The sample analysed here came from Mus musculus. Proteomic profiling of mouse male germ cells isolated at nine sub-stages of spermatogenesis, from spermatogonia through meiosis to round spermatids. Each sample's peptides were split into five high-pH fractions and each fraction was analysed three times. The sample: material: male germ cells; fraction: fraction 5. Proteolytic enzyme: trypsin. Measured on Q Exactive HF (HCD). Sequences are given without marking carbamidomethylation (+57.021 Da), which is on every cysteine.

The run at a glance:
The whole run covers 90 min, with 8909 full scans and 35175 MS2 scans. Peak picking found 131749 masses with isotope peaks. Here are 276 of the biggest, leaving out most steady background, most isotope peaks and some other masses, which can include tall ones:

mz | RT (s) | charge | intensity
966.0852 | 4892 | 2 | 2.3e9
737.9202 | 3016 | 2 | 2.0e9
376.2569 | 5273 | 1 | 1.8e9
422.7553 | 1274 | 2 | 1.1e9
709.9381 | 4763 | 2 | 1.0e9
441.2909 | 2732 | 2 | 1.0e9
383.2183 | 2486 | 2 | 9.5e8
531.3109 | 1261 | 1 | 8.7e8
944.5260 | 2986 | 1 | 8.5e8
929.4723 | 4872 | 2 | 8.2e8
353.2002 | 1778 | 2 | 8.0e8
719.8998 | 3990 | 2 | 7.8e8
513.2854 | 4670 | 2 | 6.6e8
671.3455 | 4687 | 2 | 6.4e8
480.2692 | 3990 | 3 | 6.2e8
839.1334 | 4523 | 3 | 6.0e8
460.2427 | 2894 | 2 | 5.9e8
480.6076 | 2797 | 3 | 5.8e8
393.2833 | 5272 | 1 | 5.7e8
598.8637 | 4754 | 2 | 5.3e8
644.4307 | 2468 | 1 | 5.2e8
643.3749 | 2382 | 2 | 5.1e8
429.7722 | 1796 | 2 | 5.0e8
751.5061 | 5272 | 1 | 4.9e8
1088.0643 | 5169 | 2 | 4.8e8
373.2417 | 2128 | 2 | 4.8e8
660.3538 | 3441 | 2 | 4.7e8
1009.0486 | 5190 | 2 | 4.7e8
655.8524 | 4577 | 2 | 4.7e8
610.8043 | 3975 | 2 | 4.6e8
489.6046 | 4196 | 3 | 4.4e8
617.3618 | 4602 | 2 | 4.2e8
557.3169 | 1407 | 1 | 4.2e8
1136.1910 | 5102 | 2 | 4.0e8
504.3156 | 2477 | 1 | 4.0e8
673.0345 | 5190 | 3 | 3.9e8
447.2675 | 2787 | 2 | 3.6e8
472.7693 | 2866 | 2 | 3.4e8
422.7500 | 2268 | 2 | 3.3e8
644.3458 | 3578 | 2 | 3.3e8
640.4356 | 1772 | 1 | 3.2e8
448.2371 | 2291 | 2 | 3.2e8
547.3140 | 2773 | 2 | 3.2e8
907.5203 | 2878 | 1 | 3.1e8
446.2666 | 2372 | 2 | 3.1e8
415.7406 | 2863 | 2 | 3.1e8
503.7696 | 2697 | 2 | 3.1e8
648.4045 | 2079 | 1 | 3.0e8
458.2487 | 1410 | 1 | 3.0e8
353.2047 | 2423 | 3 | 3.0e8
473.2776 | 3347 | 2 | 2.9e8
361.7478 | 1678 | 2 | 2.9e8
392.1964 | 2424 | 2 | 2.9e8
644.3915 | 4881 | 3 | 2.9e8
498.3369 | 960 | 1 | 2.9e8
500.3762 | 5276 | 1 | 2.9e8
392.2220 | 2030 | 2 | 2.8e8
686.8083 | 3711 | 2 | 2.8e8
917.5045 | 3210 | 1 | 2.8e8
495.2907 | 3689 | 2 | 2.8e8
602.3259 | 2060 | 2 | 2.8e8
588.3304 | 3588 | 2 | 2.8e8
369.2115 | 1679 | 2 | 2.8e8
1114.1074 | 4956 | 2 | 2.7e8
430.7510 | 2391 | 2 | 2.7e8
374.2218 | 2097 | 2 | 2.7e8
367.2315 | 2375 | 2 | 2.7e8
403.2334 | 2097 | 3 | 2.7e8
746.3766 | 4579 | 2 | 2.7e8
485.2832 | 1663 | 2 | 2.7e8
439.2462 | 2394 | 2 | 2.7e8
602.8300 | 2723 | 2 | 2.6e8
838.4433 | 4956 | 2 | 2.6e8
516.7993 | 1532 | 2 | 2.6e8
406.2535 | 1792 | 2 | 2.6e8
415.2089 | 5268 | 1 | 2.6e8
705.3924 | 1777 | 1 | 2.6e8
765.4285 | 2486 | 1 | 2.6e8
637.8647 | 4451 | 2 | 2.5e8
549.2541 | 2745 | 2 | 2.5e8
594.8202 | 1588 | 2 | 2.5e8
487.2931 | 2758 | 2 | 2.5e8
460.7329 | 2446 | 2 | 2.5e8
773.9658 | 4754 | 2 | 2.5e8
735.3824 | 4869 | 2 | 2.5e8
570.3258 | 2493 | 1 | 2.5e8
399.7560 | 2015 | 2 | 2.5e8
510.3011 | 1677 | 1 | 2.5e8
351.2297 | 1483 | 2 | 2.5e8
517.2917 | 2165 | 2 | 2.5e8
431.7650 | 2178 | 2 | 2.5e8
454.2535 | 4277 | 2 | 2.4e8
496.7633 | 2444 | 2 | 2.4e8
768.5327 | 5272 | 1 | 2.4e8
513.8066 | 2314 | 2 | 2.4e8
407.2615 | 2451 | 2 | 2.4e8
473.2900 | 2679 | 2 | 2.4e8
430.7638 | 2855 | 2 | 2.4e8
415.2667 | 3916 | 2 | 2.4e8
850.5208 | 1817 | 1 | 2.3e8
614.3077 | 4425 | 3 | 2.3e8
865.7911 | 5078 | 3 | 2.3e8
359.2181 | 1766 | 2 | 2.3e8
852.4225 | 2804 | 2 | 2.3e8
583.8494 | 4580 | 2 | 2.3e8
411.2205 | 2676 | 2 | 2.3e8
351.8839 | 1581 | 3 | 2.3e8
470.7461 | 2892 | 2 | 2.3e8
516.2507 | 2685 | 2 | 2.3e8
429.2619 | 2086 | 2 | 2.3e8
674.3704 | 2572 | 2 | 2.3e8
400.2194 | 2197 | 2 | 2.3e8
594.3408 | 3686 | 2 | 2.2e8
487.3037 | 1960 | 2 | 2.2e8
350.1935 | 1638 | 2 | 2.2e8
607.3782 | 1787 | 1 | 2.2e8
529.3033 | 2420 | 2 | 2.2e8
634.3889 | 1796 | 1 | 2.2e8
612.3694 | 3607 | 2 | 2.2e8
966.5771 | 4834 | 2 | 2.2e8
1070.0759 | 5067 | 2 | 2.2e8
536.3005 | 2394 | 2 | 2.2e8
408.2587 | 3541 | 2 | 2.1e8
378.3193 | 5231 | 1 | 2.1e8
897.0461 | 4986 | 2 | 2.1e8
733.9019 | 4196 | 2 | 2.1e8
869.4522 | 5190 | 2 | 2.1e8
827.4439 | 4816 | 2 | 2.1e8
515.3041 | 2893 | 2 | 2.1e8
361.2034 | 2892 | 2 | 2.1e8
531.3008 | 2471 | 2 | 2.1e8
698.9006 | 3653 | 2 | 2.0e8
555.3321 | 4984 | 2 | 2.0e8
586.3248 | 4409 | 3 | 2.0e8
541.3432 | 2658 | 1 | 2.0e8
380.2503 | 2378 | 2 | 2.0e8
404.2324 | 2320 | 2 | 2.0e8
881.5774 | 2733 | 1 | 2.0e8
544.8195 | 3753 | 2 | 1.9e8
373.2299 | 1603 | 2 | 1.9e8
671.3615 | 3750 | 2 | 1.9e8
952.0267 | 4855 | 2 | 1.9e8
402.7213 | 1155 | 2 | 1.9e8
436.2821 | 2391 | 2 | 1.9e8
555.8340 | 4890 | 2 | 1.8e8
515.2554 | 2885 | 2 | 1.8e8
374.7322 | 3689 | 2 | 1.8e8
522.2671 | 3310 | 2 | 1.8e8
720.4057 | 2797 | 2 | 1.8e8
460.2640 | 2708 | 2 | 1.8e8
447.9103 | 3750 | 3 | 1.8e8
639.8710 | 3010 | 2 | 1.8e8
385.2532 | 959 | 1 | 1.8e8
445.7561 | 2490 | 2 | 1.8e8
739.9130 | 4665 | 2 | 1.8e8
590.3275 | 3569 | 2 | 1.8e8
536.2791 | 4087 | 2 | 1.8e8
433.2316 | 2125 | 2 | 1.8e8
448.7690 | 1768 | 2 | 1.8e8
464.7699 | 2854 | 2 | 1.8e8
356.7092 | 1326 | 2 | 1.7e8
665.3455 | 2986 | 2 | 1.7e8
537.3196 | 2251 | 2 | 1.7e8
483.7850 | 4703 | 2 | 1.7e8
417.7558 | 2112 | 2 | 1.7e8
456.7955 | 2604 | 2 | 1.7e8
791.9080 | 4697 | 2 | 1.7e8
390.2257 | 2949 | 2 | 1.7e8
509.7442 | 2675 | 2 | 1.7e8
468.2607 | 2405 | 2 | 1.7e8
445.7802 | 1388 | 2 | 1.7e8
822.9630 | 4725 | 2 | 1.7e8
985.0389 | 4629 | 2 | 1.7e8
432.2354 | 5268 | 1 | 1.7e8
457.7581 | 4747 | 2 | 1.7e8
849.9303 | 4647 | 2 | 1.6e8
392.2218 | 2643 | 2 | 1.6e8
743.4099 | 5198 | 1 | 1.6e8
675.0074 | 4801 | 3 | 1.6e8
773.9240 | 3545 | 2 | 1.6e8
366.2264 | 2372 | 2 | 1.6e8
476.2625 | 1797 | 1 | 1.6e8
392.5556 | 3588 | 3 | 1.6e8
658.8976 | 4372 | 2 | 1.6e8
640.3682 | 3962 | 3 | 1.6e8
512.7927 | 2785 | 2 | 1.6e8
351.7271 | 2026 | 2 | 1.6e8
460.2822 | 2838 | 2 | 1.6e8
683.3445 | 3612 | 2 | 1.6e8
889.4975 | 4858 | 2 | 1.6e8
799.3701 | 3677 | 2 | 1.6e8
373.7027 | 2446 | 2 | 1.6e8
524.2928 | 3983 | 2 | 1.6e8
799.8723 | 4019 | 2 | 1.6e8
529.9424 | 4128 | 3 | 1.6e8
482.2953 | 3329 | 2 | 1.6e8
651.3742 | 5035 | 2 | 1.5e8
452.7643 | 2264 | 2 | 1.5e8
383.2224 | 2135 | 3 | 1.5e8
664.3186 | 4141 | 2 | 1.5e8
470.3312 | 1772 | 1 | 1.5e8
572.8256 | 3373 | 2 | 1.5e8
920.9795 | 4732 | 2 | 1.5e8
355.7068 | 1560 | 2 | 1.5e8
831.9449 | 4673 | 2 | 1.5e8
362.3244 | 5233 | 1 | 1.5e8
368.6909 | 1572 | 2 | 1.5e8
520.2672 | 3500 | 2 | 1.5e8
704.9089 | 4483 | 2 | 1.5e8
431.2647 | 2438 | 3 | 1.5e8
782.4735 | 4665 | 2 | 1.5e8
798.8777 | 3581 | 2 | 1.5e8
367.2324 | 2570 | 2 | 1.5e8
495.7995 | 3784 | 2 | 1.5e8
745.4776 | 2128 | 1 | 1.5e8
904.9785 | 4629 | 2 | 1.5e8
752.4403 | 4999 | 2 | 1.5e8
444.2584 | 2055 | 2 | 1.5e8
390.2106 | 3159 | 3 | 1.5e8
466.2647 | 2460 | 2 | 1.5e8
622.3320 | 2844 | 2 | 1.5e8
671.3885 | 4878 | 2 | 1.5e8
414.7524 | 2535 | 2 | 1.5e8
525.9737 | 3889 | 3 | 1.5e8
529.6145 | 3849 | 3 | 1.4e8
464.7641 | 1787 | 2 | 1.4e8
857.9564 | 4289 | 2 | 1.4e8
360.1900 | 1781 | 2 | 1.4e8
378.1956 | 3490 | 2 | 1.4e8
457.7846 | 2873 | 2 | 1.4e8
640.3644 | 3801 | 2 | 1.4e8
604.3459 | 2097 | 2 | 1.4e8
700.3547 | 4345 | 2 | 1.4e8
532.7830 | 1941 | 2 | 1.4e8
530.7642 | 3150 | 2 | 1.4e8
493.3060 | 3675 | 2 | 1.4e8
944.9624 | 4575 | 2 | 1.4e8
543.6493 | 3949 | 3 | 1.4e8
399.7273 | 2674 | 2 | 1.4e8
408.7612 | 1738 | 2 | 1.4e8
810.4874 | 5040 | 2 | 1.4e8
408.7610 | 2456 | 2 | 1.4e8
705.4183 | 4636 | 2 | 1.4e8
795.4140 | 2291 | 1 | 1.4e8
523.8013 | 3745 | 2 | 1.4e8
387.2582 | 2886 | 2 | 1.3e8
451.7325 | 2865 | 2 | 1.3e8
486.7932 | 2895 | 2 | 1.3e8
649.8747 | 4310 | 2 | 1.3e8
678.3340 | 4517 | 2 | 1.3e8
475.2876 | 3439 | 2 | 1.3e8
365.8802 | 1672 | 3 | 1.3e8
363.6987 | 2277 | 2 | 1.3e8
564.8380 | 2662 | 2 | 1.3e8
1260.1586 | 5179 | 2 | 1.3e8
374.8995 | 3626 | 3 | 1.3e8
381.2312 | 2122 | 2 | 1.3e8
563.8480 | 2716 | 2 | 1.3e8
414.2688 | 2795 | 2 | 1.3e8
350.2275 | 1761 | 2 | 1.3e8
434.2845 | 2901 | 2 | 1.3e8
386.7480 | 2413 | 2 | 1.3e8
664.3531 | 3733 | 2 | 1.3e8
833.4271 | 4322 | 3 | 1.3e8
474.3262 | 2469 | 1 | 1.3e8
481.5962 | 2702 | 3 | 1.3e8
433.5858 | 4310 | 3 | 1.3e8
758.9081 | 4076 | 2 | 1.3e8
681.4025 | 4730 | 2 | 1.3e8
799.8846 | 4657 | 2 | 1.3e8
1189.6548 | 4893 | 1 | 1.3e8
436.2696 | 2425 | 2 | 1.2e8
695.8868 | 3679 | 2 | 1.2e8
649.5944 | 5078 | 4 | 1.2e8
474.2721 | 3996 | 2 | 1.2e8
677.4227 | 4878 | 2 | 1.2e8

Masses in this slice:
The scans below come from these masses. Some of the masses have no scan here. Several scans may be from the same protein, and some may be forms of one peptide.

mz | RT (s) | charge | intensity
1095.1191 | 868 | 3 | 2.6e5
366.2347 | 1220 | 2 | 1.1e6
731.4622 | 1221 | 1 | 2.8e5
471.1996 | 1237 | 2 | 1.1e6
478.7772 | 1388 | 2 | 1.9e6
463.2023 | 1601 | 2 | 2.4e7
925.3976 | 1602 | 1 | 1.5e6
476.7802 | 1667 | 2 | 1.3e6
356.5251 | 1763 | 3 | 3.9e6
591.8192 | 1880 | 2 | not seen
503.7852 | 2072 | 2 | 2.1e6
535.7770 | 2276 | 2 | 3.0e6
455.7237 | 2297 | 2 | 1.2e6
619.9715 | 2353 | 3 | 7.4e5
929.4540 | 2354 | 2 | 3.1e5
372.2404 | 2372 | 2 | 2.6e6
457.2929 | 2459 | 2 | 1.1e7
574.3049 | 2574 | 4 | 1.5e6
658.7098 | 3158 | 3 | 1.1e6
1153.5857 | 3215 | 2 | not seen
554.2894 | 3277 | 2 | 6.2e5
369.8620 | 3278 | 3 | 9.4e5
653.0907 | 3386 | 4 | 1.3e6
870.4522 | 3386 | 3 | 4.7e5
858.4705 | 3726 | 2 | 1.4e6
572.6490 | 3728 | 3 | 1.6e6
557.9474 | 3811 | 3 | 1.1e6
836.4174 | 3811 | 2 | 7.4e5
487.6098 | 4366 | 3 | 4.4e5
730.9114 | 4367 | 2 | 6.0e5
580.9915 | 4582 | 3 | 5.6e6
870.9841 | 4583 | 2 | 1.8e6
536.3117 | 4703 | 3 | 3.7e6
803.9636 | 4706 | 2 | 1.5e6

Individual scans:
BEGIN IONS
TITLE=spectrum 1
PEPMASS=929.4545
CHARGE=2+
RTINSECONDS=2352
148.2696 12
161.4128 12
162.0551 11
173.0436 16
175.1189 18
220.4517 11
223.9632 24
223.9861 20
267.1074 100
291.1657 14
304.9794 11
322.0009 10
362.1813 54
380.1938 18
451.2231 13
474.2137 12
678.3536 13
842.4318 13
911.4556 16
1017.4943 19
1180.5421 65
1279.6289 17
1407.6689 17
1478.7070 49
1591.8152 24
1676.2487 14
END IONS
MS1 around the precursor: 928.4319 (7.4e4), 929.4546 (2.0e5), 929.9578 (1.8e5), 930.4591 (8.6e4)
Assigned peaks: y1 at 175.1189, y9 at 1017.4943, y10 at 1180.5421, y11 at 1279.6289, y12 at 1407.6689, y13 at 1478.7070, y14 at 1591.8152, b2 at 267.1074, b3 at 380.1938, b4 at 451.2231, b6 at 678.3536, b3-H2O at 362.1813
Proposed peptides:
- HELAQVYSTNNPSELR (90%)

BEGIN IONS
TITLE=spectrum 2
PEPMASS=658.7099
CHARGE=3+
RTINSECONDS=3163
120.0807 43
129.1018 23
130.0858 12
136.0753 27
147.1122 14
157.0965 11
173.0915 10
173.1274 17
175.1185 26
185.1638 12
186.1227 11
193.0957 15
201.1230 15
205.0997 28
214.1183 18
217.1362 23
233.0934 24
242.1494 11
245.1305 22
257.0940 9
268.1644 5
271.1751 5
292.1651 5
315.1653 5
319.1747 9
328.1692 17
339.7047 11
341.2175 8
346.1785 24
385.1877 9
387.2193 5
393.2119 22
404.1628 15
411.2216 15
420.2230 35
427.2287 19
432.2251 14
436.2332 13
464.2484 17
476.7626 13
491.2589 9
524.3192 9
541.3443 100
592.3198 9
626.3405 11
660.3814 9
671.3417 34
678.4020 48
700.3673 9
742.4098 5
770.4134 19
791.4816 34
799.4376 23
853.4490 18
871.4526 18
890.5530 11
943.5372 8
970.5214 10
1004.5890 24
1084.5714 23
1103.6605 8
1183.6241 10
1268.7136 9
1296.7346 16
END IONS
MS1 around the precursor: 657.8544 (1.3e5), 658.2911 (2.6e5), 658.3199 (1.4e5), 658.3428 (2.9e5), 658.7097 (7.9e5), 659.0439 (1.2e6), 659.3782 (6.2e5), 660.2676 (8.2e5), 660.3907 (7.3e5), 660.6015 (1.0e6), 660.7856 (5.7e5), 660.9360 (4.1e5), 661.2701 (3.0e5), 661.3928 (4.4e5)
Assigned peaks: y1 at 175.1185, y5 at 541.3443, y5++ at 271.1751, y6 at 678.4020, y6++ at 339.7047, y7 at 791.4816, y8 at 890.5530, y9 at 1004.5890, y10 at 1103.6605, b6 at 671.3417, b7 at 770.4134, b8 at 871.4526, b8++ at 436.2332, b9 at 970.5214, b10 at 1084.5714, b11 at 1183.6241, b11++ at 592.3198, b12 at 1296.7346, y5-NH3 at 524.3192, b8-H2O at 853.4490, b8-H2O++ at 427.2287, b9-H2O++ at 476.7626, internal VT-CO at 173.1274, internal NV-CO at 186.1227, internal VT at 201.1230, internal NV at 214.1183, internal PGI at 268.1644, internal TNV at 315.1653
Proposed peptides:
- RLEGTNVTVNVLHPGIVR (99%)

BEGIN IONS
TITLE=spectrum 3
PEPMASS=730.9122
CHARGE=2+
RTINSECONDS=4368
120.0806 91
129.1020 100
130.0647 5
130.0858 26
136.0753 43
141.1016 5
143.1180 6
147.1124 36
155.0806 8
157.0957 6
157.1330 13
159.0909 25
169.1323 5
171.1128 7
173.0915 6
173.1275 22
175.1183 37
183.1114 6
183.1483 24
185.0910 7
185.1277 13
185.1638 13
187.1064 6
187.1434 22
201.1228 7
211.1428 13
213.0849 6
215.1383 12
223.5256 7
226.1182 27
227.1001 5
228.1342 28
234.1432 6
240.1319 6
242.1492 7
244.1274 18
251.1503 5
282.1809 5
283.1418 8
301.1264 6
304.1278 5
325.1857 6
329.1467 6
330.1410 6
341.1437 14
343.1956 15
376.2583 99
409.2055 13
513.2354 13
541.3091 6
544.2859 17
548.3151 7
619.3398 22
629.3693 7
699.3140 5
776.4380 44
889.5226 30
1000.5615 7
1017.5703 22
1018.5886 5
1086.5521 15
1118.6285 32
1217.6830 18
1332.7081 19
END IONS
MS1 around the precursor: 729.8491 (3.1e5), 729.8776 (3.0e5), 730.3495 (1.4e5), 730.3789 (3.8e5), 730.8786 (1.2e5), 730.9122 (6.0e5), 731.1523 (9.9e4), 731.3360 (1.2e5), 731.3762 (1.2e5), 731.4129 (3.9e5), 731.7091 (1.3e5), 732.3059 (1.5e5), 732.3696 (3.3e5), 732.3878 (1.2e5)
Assigned peaks: y1 at 175.1183, y5 at 629.3693, y6 at 776.4380, y7 at 889.5226, y8 at 1017.5703, y9 at 1118.6285, y10 at 1217.6830, y11 at 1332.7081, b2 at 244.1274, b3 at 343.1956, y8-NH3 at 1000.5615, b2-H2O at 226.1182, b2-NH3 at 227.1001, b3-H2O at 325.1857, Imm-F at 120.0806
Proposed peptides:
- KDVTQIFNNILR (99%)

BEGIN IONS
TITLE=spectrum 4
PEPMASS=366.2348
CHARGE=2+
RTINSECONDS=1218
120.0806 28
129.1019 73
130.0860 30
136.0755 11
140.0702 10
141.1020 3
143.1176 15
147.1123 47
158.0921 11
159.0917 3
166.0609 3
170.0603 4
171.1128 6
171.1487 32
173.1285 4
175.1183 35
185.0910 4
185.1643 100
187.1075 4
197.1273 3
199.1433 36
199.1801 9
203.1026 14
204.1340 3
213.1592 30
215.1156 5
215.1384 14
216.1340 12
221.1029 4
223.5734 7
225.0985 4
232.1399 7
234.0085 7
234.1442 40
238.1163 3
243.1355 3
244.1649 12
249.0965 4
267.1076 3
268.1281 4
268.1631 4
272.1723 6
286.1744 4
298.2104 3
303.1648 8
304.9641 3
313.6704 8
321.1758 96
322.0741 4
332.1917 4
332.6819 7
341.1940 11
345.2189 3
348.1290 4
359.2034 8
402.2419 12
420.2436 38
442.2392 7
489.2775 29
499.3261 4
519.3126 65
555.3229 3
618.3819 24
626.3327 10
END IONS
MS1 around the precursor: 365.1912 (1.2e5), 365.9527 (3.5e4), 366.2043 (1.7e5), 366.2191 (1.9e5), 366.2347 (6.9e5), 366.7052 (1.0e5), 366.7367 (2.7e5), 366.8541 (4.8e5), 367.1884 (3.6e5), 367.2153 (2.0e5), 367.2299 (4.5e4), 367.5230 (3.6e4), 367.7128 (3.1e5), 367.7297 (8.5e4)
Assigned peaks: y1 at 147.1123, y2 at 234.1442, y3 at 321.1758, y4 at 420.2436, y5 at 519.3126, y6 at 618.3819, b2 at 213.1592, y1-H2O at 129.1019, y1-NH3 at 130.0860, y2-H2O at 216.1340, y3-H2O at 303.1648, a2 at 185.1643, internal VV-CO at 171.1487, internal VS at 187.1075, internal VV at 199.1433, internal VVS-H2O at 268.1631, internal VVS at 286.1744, internal VVV at 298.2104
Proposed peptides:
- IVVVSSK (99%)

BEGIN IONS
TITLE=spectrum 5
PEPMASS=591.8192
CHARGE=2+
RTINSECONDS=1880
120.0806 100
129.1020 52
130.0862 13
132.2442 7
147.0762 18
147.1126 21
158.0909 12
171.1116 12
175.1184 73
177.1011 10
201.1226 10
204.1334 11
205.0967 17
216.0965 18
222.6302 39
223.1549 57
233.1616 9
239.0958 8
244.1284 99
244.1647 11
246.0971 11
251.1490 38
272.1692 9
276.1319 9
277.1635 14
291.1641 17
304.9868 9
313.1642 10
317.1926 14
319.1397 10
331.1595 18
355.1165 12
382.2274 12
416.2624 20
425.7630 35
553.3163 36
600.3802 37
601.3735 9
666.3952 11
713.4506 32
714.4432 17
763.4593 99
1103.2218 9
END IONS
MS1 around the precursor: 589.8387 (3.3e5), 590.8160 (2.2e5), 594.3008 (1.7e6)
Assigned peaks: y1 at 175.1184, y3 at 317.1926, y4 at 416.2624, y5 at 553.3163, y5++ at 277.1635, y6 at 666.3952, y7 at 763.4593, y7++ at 382.2274, b2 at 205.0967, b3 at 319.1397, y1-NH3 at 158.0909, a2 at 177.1011, Imm-F at 120.0806
Proposed peptides:
- FGNTPLHVAAR (99%)

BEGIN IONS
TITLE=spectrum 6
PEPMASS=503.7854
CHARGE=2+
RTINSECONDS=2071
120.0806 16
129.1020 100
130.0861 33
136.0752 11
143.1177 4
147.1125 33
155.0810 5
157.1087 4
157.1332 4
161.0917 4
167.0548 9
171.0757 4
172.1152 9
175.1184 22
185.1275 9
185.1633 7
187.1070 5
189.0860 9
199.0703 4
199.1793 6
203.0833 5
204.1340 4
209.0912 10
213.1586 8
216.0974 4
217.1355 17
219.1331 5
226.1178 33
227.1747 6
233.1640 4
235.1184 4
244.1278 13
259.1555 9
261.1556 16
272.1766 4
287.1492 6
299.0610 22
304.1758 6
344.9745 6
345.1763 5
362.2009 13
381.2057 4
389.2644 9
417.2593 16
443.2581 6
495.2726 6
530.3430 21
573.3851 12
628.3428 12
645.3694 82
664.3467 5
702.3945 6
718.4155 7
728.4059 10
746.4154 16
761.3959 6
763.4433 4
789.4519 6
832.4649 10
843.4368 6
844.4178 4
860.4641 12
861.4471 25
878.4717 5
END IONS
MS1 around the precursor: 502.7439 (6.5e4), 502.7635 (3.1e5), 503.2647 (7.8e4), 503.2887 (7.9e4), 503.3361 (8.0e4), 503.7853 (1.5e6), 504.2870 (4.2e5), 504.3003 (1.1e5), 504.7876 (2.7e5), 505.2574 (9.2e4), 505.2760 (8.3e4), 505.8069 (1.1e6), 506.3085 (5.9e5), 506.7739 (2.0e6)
Assigned peaks: y1 at 147.1125, y2 at 261.1556, y3 at 362.2009, b2 at 304.1758, b3 at 417.2593, b4 at 530.3430, b5 at 645.3694, b6 at 746.4154, b7 at 860.4641, y1-H2O at 129.1020, y1-NH3 at 130.0861, y2-NH3 at 244.1278, y3-NH3 at 345.1763, b2-NH3 at 287.1492, b5-NH3 at 628.3428, b6-H2O at 728.4059, b7-NH3 at 843.4368, a3 at 389.2644, a7 at 832.4649, parent-NH3++ at 495.2726, internal LL-CO at 199.1793, internal TN at 216.0974, internal LL at 227.1747, Imm-F at 120.0806
Proposed peptides:
- RFLLDTNK (99%)

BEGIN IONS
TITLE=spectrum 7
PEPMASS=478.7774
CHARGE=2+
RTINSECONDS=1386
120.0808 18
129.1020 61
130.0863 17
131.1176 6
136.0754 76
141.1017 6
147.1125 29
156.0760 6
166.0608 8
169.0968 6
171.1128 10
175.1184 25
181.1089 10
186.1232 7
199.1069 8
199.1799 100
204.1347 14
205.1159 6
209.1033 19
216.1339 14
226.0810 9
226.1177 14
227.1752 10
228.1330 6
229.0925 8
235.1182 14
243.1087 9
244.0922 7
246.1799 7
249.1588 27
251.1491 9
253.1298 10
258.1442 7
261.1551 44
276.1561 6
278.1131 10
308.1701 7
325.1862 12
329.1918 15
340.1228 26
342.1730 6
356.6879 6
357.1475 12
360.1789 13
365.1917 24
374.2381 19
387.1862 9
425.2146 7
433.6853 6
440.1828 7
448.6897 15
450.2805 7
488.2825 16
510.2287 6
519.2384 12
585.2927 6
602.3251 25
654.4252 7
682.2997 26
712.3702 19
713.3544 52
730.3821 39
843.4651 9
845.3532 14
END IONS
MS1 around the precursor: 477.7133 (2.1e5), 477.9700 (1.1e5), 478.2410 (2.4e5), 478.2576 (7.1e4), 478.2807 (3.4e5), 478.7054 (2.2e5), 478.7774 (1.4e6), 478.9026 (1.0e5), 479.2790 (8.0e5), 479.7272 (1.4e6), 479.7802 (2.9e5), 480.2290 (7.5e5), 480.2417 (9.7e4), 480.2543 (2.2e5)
Assigned peaks: y1 at 147.1125, y2 at 204.1347, y3 at 261.1551, y4 at 374.2381, y5 at 488.2825, y6 at 602.3251, y7 at 730.3821, y8 at 843.4651, b2 at 227.1752, y1-H2O at 129.1020, y1-NH3 at 130.0863, y2-H2O at 186.1232, y6-NH3 at 585.2927, y7-NH3 at 713.3544, a2 at 199.1799, internal LGG at 228.1330
Proposed peptides:
- LIQNNLGGK (99%)

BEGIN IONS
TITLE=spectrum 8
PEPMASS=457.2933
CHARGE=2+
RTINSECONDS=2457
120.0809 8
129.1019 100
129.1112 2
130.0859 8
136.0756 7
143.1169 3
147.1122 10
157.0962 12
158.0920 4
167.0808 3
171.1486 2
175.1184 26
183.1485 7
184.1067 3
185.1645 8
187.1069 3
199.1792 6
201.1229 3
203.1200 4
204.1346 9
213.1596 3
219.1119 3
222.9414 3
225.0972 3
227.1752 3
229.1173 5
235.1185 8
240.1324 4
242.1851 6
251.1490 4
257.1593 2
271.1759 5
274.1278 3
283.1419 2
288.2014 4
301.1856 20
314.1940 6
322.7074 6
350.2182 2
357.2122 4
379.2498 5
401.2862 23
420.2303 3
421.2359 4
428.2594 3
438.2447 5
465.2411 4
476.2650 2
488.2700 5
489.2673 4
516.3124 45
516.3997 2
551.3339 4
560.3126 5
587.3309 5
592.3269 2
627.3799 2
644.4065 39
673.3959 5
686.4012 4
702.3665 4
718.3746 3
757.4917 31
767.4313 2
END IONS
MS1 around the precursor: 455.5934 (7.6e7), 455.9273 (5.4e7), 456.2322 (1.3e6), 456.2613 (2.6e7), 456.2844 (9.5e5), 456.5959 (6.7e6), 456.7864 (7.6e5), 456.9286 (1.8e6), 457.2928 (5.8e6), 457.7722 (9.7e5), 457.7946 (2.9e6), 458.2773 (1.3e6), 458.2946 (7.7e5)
Assigned peaks: y1 at 175.1184, y2 at 288.2014, y3 at 401.2862, y4 at 516.3124, y5 at 644.4065, y5++ at 322.7074, y6 at 757.4917, y6++ at 379.2498, b2 at 157.0962, y1-NH3 at 158.0920, y2-NH3 at 271.1759, y5-NH3 at 627.3799, y5-NH3++ at 314.1940, a2 at 129.1019, a3 at 242.1851, internal VL-CO at 185.1645, internal II-CO at 199.1792, internal DI-CO at 201.1229, internal VL at 213.1596, internal II at 227.1752, internal DI at 229.1173, internal LKD at 357.2122
Proposed peptides:
- GVLKDIIR (99%)

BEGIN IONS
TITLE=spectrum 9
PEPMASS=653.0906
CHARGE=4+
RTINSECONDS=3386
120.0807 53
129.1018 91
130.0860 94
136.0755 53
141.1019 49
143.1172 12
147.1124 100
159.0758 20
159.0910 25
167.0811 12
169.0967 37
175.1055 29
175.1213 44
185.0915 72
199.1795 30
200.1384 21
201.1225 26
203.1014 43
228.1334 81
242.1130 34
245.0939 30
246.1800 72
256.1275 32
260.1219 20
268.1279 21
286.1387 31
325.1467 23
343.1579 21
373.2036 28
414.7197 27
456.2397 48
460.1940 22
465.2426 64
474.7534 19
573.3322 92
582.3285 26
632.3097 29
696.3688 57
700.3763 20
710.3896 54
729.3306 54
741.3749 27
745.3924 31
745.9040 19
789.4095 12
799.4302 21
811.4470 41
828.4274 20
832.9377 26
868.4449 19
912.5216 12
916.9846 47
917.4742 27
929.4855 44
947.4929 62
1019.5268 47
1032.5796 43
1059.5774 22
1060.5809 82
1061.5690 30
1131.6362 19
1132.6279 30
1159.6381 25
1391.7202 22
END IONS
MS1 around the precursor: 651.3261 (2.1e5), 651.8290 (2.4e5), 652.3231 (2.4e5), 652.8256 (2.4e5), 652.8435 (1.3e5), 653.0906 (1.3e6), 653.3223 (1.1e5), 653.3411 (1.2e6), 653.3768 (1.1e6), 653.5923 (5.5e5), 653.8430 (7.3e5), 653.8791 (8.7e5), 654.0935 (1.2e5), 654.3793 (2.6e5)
Assigned peaks: y1 at 175.1213, y5 at 573.3322, y6 at 710.3896, y7 at 811.4470, y8++ at 474.7534, y9 at 1019.5268, y10 at 1132.6279, y13 at 1391.7202, y13++ at 696.3688, y14++ at 745.9040, y15++ at 789.4095, y16++ at 832.9377, y17++ at 868.4449, y18++ at 916.9846, b2 at 203.1014, b2-H2O at 185.0915, b3-H2O at 286.1387, a2 at 175.1055, internal TTG-H2O at 242.1130, internal PAS at 256.1275, internal TTG at 260.1219, internal PASS at 343.1579, internal TTGL at 373.2036
Proposed peptides:
- TTTTTTGLPASSVSTALAHTHPSLTR (99%)

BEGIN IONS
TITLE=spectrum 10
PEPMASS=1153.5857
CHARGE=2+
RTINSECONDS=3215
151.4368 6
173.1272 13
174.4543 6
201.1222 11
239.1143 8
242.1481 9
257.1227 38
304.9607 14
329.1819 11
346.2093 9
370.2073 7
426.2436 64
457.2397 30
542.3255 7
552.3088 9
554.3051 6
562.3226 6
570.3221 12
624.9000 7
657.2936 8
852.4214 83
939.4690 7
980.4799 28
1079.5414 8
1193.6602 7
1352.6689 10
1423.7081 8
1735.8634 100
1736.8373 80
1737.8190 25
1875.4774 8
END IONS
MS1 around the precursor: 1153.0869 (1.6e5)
Assigned peaks: none
Proposed peptides: no peptide assigned

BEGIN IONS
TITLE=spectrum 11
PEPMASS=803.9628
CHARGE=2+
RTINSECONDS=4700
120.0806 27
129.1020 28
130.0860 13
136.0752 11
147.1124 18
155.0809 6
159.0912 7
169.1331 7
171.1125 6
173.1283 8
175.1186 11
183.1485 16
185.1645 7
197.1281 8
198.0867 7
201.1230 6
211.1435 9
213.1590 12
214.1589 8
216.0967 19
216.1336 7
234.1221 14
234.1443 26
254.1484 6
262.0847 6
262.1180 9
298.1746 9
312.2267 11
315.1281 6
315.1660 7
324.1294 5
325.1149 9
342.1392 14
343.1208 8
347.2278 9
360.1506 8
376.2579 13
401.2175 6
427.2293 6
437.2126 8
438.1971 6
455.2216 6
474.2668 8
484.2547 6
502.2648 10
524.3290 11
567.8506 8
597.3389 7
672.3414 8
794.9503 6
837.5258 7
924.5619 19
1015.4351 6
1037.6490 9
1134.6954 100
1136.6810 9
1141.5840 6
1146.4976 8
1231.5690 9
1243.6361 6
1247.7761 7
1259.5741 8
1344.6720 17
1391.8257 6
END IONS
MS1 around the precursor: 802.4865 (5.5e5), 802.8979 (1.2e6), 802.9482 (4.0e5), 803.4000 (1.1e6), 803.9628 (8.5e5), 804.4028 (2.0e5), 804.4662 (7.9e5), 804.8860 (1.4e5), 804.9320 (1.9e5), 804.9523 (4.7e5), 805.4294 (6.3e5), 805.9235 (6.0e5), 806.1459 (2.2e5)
Assigned peaks: y1 at 175.1186, y4 at 524.3290, y7 at 837.5258, y8 at 924.5619, y9 at 1037.6490, y10 at 1134.6954, y10++ at 567.8506, y11 at 1247.7761, y13 at 1391.8257, b2 at 216.0967, b4 at 360.1506, b2-H2O at 198.0867, b4-H2O at 342.1392, b4-NH3 at 343.1208, b5-H2O at 455.2216, parent-H2O++ at 794.9503, internal SLP at 298.1746
Proposed peptides:
- QSGSLPLSSLIHVLR (99%)

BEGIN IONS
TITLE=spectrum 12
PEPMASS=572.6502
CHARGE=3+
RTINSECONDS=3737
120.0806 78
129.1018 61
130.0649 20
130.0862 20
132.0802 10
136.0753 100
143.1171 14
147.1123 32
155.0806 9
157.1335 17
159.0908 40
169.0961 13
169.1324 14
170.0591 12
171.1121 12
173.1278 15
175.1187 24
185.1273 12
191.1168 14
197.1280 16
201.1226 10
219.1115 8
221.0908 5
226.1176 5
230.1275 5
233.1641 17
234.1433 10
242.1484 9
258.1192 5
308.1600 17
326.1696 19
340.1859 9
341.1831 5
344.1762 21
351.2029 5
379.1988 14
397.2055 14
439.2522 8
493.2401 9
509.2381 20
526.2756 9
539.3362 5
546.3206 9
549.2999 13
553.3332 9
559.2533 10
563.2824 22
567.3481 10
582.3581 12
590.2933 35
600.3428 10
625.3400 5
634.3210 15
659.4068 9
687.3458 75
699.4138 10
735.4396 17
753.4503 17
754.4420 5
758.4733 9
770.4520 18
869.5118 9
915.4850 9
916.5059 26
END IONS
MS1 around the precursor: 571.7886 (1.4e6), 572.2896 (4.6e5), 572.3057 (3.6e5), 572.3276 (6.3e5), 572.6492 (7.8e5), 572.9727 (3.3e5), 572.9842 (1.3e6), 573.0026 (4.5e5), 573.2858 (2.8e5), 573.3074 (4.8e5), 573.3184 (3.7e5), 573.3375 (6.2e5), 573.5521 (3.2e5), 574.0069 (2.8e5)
Assigned peaks: y1 at 147.1123, y2 at 234.1433, y5 at 493.2401, y6 at 590.2933, y7 at 687.3458, y7++ at 344.1762, b5 at 567.3481, b7 at 753.4503, b8 at 916.5059, y1-H2O at 129.1018, y1-NH3 at 130.0862, b3-H2O++ at 169.0961, b7-H2O at 735.4396, internal PEL at 340.1859, internal PELV at 439.2522, Imm-Y at 136.0753
Proposed peptides:
- KPELVVSYLPPGMASK (99%)
Apparently also in the isolation window: TPAAVLPTPVAVSQPIR/3 at m/z 573.00, with y1 at 175.1187, b6 at 553.3332, y5 at 600.3428, y6 at 699.4138, y7 at 770.4520, y8 at 869.5118

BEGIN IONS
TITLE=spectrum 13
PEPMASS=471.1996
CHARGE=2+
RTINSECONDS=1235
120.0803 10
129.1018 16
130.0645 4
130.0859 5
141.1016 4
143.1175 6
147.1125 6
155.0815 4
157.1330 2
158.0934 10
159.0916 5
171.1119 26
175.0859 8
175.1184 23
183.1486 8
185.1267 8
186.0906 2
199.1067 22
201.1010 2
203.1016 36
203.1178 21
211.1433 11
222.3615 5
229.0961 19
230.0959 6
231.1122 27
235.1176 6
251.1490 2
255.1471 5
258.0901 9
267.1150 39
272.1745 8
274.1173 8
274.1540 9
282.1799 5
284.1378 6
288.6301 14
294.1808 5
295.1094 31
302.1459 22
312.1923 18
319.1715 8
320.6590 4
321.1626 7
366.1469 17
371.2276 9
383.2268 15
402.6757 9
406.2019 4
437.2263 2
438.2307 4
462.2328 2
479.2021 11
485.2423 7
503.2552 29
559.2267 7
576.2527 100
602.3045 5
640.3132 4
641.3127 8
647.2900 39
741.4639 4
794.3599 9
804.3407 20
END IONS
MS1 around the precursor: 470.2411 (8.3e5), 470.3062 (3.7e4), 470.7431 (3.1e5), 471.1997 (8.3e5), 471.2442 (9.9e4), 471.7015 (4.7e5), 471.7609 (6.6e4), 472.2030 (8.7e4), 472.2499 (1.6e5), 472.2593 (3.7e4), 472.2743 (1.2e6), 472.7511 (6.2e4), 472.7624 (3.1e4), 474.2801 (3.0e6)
Assigned peaks: y1 at 175.1184, y3 at 319.1715, y4 at 479.2021, y5 at 576.2527, y5++ at 288.6301, y6 at 647.2900, y7 at 794.3599, b2 at 295.1094, b3 at 366.1469, y1-NH3 at 158.0934, y3-NH3 at 302.1459, y5-NH3 at 559.2267, b2-CH4SO at 231.1122, a2 at 267.1150, internal PC-CO at 230.0959, internal PC at 258.0901, Imm-F at 120.0803
Proposed peptides:
- M[Oxidation]FAPCGSR (99%)

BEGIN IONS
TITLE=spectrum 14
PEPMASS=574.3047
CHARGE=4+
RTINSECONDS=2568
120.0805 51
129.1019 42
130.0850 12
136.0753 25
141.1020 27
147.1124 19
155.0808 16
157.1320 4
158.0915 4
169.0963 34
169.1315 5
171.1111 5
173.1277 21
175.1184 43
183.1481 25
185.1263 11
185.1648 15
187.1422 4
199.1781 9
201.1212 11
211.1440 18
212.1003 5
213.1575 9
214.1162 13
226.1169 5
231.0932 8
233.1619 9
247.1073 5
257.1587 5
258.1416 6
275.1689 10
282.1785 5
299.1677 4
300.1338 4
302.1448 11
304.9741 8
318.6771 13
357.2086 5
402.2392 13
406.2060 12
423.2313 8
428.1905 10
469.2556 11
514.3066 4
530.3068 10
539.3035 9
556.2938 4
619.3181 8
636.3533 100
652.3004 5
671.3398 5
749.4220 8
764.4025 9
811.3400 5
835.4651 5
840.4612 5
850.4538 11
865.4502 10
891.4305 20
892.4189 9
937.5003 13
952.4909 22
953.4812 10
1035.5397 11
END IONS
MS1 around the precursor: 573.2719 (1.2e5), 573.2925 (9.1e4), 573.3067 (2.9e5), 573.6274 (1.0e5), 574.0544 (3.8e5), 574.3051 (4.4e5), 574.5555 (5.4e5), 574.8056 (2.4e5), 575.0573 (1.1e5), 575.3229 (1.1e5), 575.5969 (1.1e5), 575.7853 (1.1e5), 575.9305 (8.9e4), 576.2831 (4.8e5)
Assigned peaks: y1 at 175.1184, y3 at 402.2392, y4 at 539.3035, y5 at 636.3533, y5++ at 318.6771, y6 at 764.4025, y7 at 865.4502, y8 at 952.4909, y11++ at 671.3398, y19++++ at 556.2938, b2 at 169.0963, b3 at 282.1785, y1-NH3 at 158.0915, y5-NH3 at 619.3181, y15-NH3++ at 891.4305, a2 at 141.1020, Imm-F at 120.0805
Proposed peptides:
- APLVNNNKTEFLSTQPHNLR isolated at M+1 (99%)

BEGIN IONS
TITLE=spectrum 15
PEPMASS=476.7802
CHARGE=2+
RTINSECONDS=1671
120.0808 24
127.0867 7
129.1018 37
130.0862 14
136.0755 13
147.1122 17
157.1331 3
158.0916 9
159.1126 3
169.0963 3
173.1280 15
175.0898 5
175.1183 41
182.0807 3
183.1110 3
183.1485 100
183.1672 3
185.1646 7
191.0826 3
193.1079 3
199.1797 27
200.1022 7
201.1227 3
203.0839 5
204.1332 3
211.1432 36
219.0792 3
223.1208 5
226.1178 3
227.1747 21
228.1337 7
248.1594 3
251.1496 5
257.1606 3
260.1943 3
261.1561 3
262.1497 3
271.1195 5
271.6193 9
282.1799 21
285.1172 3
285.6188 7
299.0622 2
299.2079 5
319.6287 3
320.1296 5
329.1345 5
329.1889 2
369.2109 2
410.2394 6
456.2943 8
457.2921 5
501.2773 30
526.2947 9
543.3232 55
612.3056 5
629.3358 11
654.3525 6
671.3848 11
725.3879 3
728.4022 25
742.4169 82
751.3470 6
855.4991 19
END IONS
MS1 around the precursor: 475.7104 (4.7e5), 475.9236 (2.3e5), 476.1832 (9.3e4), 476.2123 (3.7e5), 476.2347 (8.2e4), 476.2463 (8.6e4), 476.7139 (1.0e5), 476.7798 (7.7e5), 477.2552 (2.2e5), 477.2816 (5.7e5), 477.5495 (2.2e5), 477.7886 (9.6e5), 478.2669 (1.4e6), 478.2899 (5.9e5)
Assigned peaks: y1 at 175.1183, y2 at 262.1497, y5 at 543.3232, y6 at 671.3848, y7 at 742.4169, y8 at 855.4991, b2 at 211.1432, b3 at 282.1799, b4 at 410.2394, y1-NH3 at 158.0916, y5-NH3 at 526.2947, y6-NH3 at 654.3525, y7-NH3 at 725.3879, a2 at 183.1485, internal AQ at 200.1022, internal QP at 226.1178, internal PLAS at 369.2109
Proposed peptides:
- PIAQPLASR (99%)

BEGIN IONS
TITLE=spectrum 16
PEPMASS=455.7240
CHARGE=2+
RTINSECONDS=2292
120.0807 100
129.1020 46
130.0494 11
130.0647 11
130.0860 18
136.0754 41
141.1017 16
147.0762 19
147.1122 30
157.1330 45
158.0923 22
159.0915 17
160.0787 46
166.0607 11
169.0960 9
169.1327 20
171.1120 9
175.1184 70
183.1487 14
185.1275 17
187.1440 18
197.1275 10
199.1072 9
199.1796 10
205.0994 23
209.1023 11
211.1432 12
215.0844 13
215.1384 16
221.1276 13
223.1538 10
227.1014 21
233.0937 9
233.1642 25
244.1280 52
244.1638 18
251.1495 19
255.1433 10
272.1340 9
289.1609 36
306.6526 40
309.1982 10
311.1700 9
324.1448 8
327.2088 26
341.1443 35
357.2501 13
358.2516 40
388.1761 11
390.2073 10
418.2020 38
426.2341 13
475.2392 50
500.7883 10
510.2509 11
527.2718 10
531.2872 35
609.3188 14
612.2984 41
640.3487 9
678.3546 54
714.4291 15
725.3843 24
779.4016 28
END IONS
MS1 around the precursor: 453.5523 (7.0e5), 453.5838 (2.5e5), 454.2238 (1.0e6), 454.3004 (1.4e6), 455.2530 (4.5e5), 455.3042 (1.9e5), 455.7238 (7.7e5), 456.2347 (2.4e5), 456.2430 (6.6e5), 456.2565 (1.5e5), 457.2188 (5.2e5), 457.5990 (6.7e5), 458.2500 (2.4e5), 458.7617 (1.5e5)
Assigned peaks: y1 at 175.1184, y3 at 289.1609, y4 at 418.2020, y5 at 531.2872, y6 at 678.3546, y7 at 779.4016, y7++ at 390.2073, b2 at 233.0937, y1-NH3 at 158.0923, y3-NH3 at 272.1340, b2-H2O at 215.0844, b4-H2O at 475.2392, a2 at 205.0994, Imm-F at 120.0807
Proposed peptides:
- MTFIEGGR (99%)

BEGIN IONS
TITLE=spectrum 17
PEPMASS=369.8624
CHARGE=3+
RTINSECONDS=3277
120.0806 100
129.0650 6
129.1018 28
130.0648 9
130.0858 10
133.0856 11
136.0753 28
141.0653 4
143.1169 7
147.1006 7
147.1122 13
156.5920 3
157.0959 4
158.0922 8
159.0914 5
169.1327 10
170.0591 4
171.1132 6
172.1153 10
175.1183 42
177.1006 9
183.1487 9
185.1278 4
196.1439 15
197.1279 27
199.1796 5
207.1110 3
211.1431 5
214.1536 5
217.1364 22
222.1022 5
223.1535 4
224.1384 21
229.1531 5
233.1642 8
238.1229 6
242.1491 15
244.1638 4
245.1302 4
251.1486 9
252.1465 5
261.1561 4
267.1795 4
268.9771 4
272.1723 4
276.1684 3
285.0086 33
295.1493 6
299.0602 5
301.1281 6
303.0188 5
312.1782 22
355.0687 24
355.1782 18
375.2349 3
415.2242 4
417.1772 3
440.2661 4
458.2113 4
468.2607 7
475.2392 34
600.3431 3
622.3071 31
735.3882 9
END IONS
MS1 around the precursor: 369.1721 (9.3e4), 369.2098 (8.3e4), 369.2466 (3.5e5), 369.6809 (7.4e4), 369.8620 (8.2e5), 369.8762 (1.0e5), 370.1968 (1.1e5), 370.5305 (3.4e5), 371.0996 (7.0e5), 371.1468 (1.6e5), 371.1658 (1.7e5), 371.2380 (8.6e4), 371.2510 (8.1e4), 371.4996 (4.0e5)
Assigned peaks: y1 at 175.1183, y2 at 312.1782, y2++ at 156.5920, y3 at 475.2392, y3++ at 238.1229, y4 at 622.3071, y5 at 735.3882, b2 at 242.1491, y1-NH3 at 158.0922, y2-NH3 at 295.1493, y3-NH3 at 458.2113, b2-H2O at 224.1384, b3-H2O at 355.1782, b4-H2O at 468.2607, a2 at 214.1536, internal LM-CO at 217.1364, internal LM at 245.1302, internal YH at 301.1281, Imm-F at 120.0806, Imm-Y at 136.0753
Proposed peptides:
- QLMLFYHR (99%)

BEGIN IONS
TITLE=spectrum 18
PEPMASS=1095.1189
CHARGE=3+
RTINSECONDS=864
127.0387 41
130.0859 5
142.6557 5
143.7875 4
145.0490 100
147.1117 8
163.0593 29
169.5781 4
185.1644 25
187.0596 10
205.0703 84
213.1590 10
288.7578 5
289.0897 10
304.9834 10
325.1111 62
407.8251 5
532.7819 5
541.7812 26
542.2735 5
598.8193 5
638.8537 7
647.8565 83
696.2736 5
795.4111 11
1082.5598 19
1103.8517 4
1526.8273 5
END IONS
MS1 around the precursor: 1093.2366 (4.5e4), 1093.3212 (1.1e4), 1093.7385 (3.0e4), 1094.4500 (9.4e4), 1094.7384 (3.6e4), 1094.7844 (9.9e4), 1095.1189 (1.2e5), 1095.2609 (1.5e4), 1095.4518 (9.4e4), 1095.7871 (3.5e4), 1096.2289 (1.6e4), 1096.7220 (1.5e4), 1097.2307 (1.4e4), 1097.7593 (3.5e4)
Assigned peaks: none
Proposed peptides: no confident match

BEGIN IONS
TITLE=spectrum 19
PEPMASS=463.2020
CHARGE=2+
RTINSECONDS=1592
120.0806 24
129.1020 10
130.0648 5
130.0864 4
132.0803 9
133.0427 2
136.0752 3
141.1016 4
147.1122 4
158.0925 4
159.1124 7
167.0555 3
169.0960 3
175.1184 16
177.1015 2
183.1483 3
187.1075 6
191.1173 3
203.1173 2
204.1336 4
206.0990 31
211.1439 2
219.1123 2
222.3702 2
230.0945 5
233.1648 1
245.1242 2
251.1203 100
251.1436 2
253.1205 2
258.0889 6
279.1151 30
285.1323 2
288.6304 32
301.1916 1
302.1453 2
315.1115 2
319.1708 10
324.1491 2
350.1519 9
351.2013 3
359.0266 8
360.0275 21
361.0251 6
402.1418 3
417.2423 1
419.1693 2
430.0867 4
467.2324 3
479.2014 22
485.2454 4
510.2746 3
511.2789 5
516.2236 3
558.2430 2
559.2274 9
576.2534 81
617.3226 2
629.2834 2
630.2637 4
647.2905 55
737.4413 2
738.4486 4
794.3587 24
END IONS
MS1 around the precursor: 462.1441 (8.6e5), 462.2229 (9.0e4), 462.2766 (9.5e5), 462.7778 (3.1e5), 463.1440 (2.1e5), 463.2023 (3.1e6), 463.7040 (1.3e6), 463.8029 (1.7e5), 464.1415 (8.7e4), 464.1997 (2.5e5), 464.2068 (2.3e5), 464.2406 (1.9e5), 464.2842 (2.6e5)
Compared with scan 13, the neutral mass is about 16.00 Da lighter. The peaks in common include that scan's y1, y3, y4, y5, y5++, y6 and y7. Shifted by that mass: that scan's b2 to 279.1151, b3 to 350.1519.
Assigned peaks: y1 at 175.1184, y3 at 319.1708, y4 at 479.2014, y5 at 576.2534, y5++ at 288.6304, y6 at 647.2905, y6++ at 324.1491, y7 at 794.3587, b2 at 279.1151, b3 at 350.1519, y1-NH3 at 158.0925, y2-NH3 at 245.1242, y3-NH3 at 302.1453, y5-H2O at 558.2430, y5-NH3 at 559.2274, y6-H2O at 629.2834, y6-NH3 at 630.2637, a2 at 251.1203, internal AP-CO at 141.1016, internal AP at 169.0960, internal FA-CO at 191.1173, internal FA at 219.1123, internal PC-CO at 230.0945, internal PC at 258.0889, internal PCG at 315.1115, internal PCGS at 402.1418, Imm-F at 120.0806, Imm-C(cam) at 133.0427
Proposed peptides:
- MFAPCGSR (99%)

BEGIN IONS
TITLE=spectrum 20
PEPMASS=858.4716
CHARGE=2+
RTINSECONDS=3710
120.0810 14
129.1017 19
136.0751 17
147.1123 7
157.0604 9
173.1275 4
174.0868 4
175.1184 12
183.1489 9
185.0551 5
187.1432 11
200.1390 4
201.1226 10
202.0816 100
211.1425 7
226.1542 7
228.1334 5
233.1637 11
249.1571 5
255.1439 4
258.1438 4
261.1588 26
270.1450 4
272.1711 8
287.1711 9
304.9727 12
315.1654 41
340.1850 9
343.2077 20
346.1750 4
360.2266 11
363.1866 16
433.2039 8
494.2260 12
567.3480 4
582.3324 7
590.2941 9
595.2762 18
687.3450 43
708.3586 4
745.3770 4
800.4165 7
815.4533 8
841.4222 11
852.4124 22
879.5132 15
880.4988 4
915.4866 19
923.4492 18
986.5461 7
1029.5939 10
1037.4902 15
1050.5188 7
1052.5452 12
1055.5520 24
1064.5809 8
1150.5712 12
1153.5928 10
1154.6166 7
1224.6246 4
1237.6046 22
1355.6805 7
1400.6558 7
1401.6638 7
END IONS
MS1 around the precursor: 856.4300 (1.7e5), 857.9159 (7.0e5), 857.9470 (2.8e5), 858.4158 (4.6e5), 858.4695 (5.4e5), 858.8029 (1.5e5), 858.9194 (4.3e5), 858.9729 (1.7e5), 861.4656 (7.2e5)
Same neutral mass as scan 12, at another charge and at about the same time. The peaks in common include that scan's b5, y1, y6 and y7.
Assigned peaks: y1 at 147.1123, y6 at 590.2941, y7 at 687.3450, y10 at 1050.5188, b2 at 226.1542, b5 at 567.3480, b9 at 1029.5939, y1-H2O at 129.1017, y3-H2O at 287.1711, Imm-Y at 136.0751
Proposed peptides:
- KPELVVSYLPPGMASK (90%)
Apparently also in the isolation window: IFVMATHGLLSSDAPR/2 at m/z 857.95, with y1 at 175.1184, b2 at 261.1588, y2 at 272.1711, y3 at 343.2077, b3 at 360.2266, y7 at 745.3770, y9 at 915.4866, y10 at 1052.5452, y11 at 1153.5928, y12 at 1224.6246

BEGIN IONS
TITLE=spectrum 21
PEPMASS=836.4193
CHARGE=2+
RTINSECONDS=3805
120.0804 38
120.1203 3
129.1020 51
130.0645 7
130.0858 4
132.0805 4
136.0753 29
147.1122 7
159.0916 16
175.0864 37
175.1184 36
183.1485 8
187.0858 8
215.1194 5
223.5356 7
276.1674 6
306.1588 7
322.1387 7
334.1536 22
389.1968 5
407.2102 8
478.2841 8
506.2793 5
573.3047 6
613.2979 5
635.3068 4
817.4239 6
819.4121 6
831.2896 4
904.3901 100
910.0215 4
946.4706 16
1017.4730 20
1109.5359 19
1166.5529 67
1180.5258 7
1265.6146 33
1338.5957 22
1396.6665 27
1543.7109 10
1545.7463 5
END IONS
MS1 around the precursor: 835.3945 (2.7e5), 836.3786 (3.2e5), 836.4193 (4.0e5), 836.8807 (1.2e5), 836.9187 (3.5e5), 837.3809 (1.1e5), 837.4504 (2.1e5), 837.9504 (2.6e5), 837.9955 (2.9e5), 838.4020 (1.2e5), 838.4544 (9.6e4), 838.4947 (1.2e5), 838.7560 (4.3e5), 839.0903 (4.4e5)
Assigned peaks: y1 at 175.1184, y5 at 573.3047, y7 at 817.4239, y8 at 946.4706, y9 at 1109.5359, y10 at 1166.5529, y11 at 1265.6146, y12 at 1396.6665, y13 at 1543.7109, b2 at 276.1674, b3 at 407.2102, b4 at 506.2793, b3-H2O at 389.1968, a4 at 478.2841, Imm-F at 120.0804, Imm-Y at 136.0753
Proposed peptides:
- KFMVGYEMLAQAQR (99%)

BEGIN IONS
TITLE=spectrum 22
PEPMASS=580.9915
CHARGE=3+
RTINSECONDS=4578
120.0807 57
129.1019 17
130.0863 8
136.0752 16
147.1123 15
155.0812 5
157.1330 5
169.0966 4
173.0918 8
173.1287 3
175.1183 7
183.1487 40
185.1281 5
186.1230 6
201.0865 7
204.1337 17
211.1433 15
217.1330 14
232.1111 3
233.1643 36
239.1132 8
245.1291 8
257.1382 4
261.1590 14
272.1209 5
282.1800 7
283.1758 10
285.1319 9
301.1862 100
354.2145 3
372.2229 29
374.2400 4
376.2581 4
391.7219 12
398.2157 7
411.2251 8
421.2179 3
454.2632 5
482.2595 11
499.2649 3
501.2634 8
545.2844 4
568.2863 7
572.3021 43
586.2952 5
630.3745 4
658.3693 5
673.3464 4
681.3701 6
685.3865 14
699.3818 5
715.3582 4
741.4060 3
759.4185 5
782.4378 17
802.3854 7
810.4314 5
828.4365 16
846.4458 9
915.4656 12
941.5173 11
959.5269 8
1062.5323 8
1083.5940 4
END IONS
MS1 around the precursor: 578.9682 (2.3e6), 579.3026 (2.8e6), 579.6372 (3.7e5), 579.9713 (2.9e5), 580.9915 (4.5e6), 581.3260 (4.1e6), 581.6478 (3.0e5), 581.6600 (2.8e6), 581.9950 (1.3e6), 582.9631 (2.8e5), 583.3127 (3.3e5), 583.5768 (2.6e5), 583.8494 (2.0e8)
Assigned peaks: y1 at 147.1123, y2 at 204.1337, y3 at 301.1862, y4 at 372.2229, y5 at 501.2634, y6 at 572.3021, y7 at 685.3865, y8 at 782.4378, y8++ at 391.7219, y11 at 1083.5940, b2 at 261.1590, b3 at 374.2400, b5 at 658.3693, b6 at 759.4185, b7 at 846.4458, b8 at 959.5269, y1-H2O at 129.1019, y1-NH3 at 130.0863, y2-H2O at 186.1230, y3-H2O at 283.1758, y4-H2O at 354.2145, b6-H2O at 741.4060, b7-H2O at 828.4365, b8-H2O at 941.5173, a2 at 233.1643, a5 at 630.3745, internal PG at 155.0812, internal IA-CO at 157.1330, internal AP at 169.0966, internal AE-CO at 173.0918, internal LP-CO at 183.1487, internal IA at 185.1281, internal AE at 201.0865, internal LP at 211.1433, internal HT at 239.1132, internal FH-CO at 257.1382, internal AEA at 272.1209, internal PIA at 282.1800, internal FH at 285.1319, internal LFH at 398.2157, internal PIAE at 411.2251, internal PIAEA at 482.2595, internal LFHT at 499.2649, internal FLFH at 545.2844, Imm-F at 120.0807
Proposed peptides:
- LFLFHTSLPIAEAPGK (99%)

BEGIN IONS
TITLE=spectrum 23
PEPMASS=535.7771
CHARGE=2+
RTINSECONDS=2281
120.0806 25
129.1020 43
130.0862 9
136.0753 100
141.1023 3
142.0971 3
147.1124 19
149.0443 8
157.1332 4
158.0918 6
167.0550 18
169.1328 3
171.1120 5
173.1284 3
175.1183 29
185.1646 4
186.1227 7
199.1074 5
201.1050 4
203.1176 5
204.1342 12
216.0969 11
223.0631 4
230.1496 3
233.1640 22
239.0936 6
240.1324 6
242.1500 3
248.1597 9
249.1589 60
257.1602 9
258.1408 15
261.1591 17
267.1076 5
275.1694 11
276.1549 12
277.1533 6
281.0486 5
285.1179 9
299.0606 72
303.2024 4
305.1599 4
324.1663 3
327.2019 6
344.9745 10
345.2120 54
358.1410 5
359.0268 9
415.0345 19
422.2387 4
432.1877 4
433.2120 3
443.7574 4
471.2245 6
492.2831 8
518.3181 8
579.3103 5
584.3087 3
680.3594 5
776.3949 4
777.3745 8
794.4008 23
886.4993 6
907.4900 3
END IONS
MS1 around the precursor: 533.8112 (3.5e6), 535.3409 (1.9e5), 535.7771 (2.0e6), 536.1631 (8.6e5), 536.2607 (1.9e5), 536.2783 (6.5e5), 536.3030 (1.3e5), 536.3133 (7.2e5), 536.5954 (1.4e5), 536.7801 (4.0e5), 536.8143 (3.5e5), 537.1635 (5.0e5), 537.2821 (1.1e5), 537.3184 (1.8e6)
Assigned peaks: y1 at 147.1124, y2 at 248.1597, y3 at 345.2120, y4 at 492.2831, y5 at 579.3103, y6 at 680.3594, y7 at 794.4008, y8 at 907.4900, b2 at 277.1533, y1-H2O at 129.1020, y1-NH3 at 130.0862, y2-H2O at 230.1496, y3-H2O at 327.2019, y7-H2O at 776.3949, y7-NH3 at 777.3745, a2 at 249.1589, internal PT-CO at 171.1120, internal PT at 199.1074, internal NT at 216.0969, Imm-F at 120.0806, Imm-Y at 136.0753
Proposed peptides:
- YINTSFPTK (99%)

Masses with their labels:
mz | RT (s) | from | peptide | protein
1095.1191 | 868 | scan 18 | no label | -
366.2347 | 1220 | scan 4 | IVVVSSK | Rdh14
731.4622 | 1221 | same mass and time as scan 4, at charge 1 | IVVVSSK | Rdh14
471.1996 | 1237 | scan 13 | M[Oxidation]FAPCGSR | Fkbp6
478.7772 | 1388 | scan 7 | LIQNNLGGK | Zmym4
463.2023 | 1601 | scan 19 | MFAPCGSR | Fkbp6
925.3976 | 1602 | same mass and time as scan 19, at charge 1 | MFAPCGSR | Fkbp6
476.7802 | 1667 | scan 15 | PIAQPLASR | Nhp2
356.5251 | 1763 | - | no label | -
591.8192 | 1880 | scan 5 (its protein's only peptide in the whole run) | FGNTPLHVAAR | Ankrd52 (rests on one peptide)
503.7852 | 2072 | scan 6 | RFLLDTNK | Mcm6
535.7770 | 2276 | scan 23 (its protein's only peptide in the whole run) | YINTSFPTK | Tatdn1 (rests on one peptide)
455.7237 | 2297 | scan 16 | MTFIEGGR | Sec24c
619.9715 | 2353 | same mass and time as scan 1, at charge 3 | HELAQVYSTNNPSELR | Cops3
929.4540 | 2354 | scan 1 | HELAQVYSTNNPSELR | Cops3
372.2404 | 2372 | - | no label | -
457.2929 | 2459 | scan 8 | GVLKDIIR | Fkbp6
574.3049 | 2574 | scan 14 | APLVNNNKTEFLSTQPHNLR isolated at M+1 | Orc2
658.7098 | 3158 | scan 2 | RLEGTNVTVNVLHPGIVR | Rdh14
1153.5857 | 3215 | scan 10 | no label | -
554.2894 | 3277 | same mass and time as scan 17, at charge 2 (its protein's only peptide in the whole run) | QLMLFYHR | Cfap298 (rests on one peptide)
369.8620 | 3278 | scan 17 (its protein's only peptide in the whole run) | QLMLFYHR | Cfap298 (rests on one peptide)
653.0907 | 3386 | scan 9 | TTTTTTGLPASSVSTALAHTHPSLTR | Nbeal2
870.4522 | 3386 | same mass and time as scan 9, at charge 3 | TTTTTTGLPASSVSTALAHTHPSLTR | Nbeal2
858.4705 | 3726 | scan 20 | KPELVVSYLPPGMASK | Gtf2i
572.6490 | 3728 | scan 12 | KPELVVSYLPPGMASK | Gtf2i
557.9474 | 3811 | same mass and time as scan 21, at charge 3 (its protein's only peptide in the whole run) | KFMVGYEMLAQAQR | Galt (rests on one peptide)
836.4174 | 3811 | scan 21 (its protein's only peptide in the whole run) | KFMVGYEMLAQAQR | Galt (rests on one peptide)
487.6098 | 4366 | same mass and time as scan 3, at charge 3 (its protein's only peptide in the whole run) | KDVTQIFNNILR | Cab39l (rests on one peptide)
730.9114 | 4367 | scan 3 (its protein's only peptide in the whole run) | KDVTQIFNNILR | Cab39l (rests on one peptide)
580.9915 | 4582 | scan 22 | LFLFHTSLPIAEAPGK | Sec24c
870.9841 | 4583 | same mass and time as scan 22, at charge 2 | LFLFHTSLPIAEAPGK | Sec24c
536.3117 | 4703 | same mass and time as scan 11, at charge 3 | QSGSLPLSSLIHVLR | Orc2
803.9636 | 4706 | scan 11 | QSGSLPLSSLIHVLR | Orc2

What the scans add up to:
- Scans 2 and 4: 2 peptides of Retinol dehydrogenase 14 (Rdh14, Q9ERI6). These scans cover residues 185-191 and 232-249 of its 334 residues.
- Scans 8, 13 and 19: 2 peptides of Inactive peptidyl-prolyl cis-trans isomerase FKBP6 (Fkbp6, Q91XW8). These scans cover residues 37-44 and 314-321 of its 327 residues.
- Scans 11 and 14: 2 peptides of Origin recognition complex subunit 2 (Orc2, Q60862). These scans cover residues 147-166 and 467-481 of its 576 residues.
- Scans 16 and 22: 2 peptides of SEC24 homolog C, COPII coat complex component (Sec24c, G3X972). These scans cover residues 438-445 and 641-656 of its 1096 residues.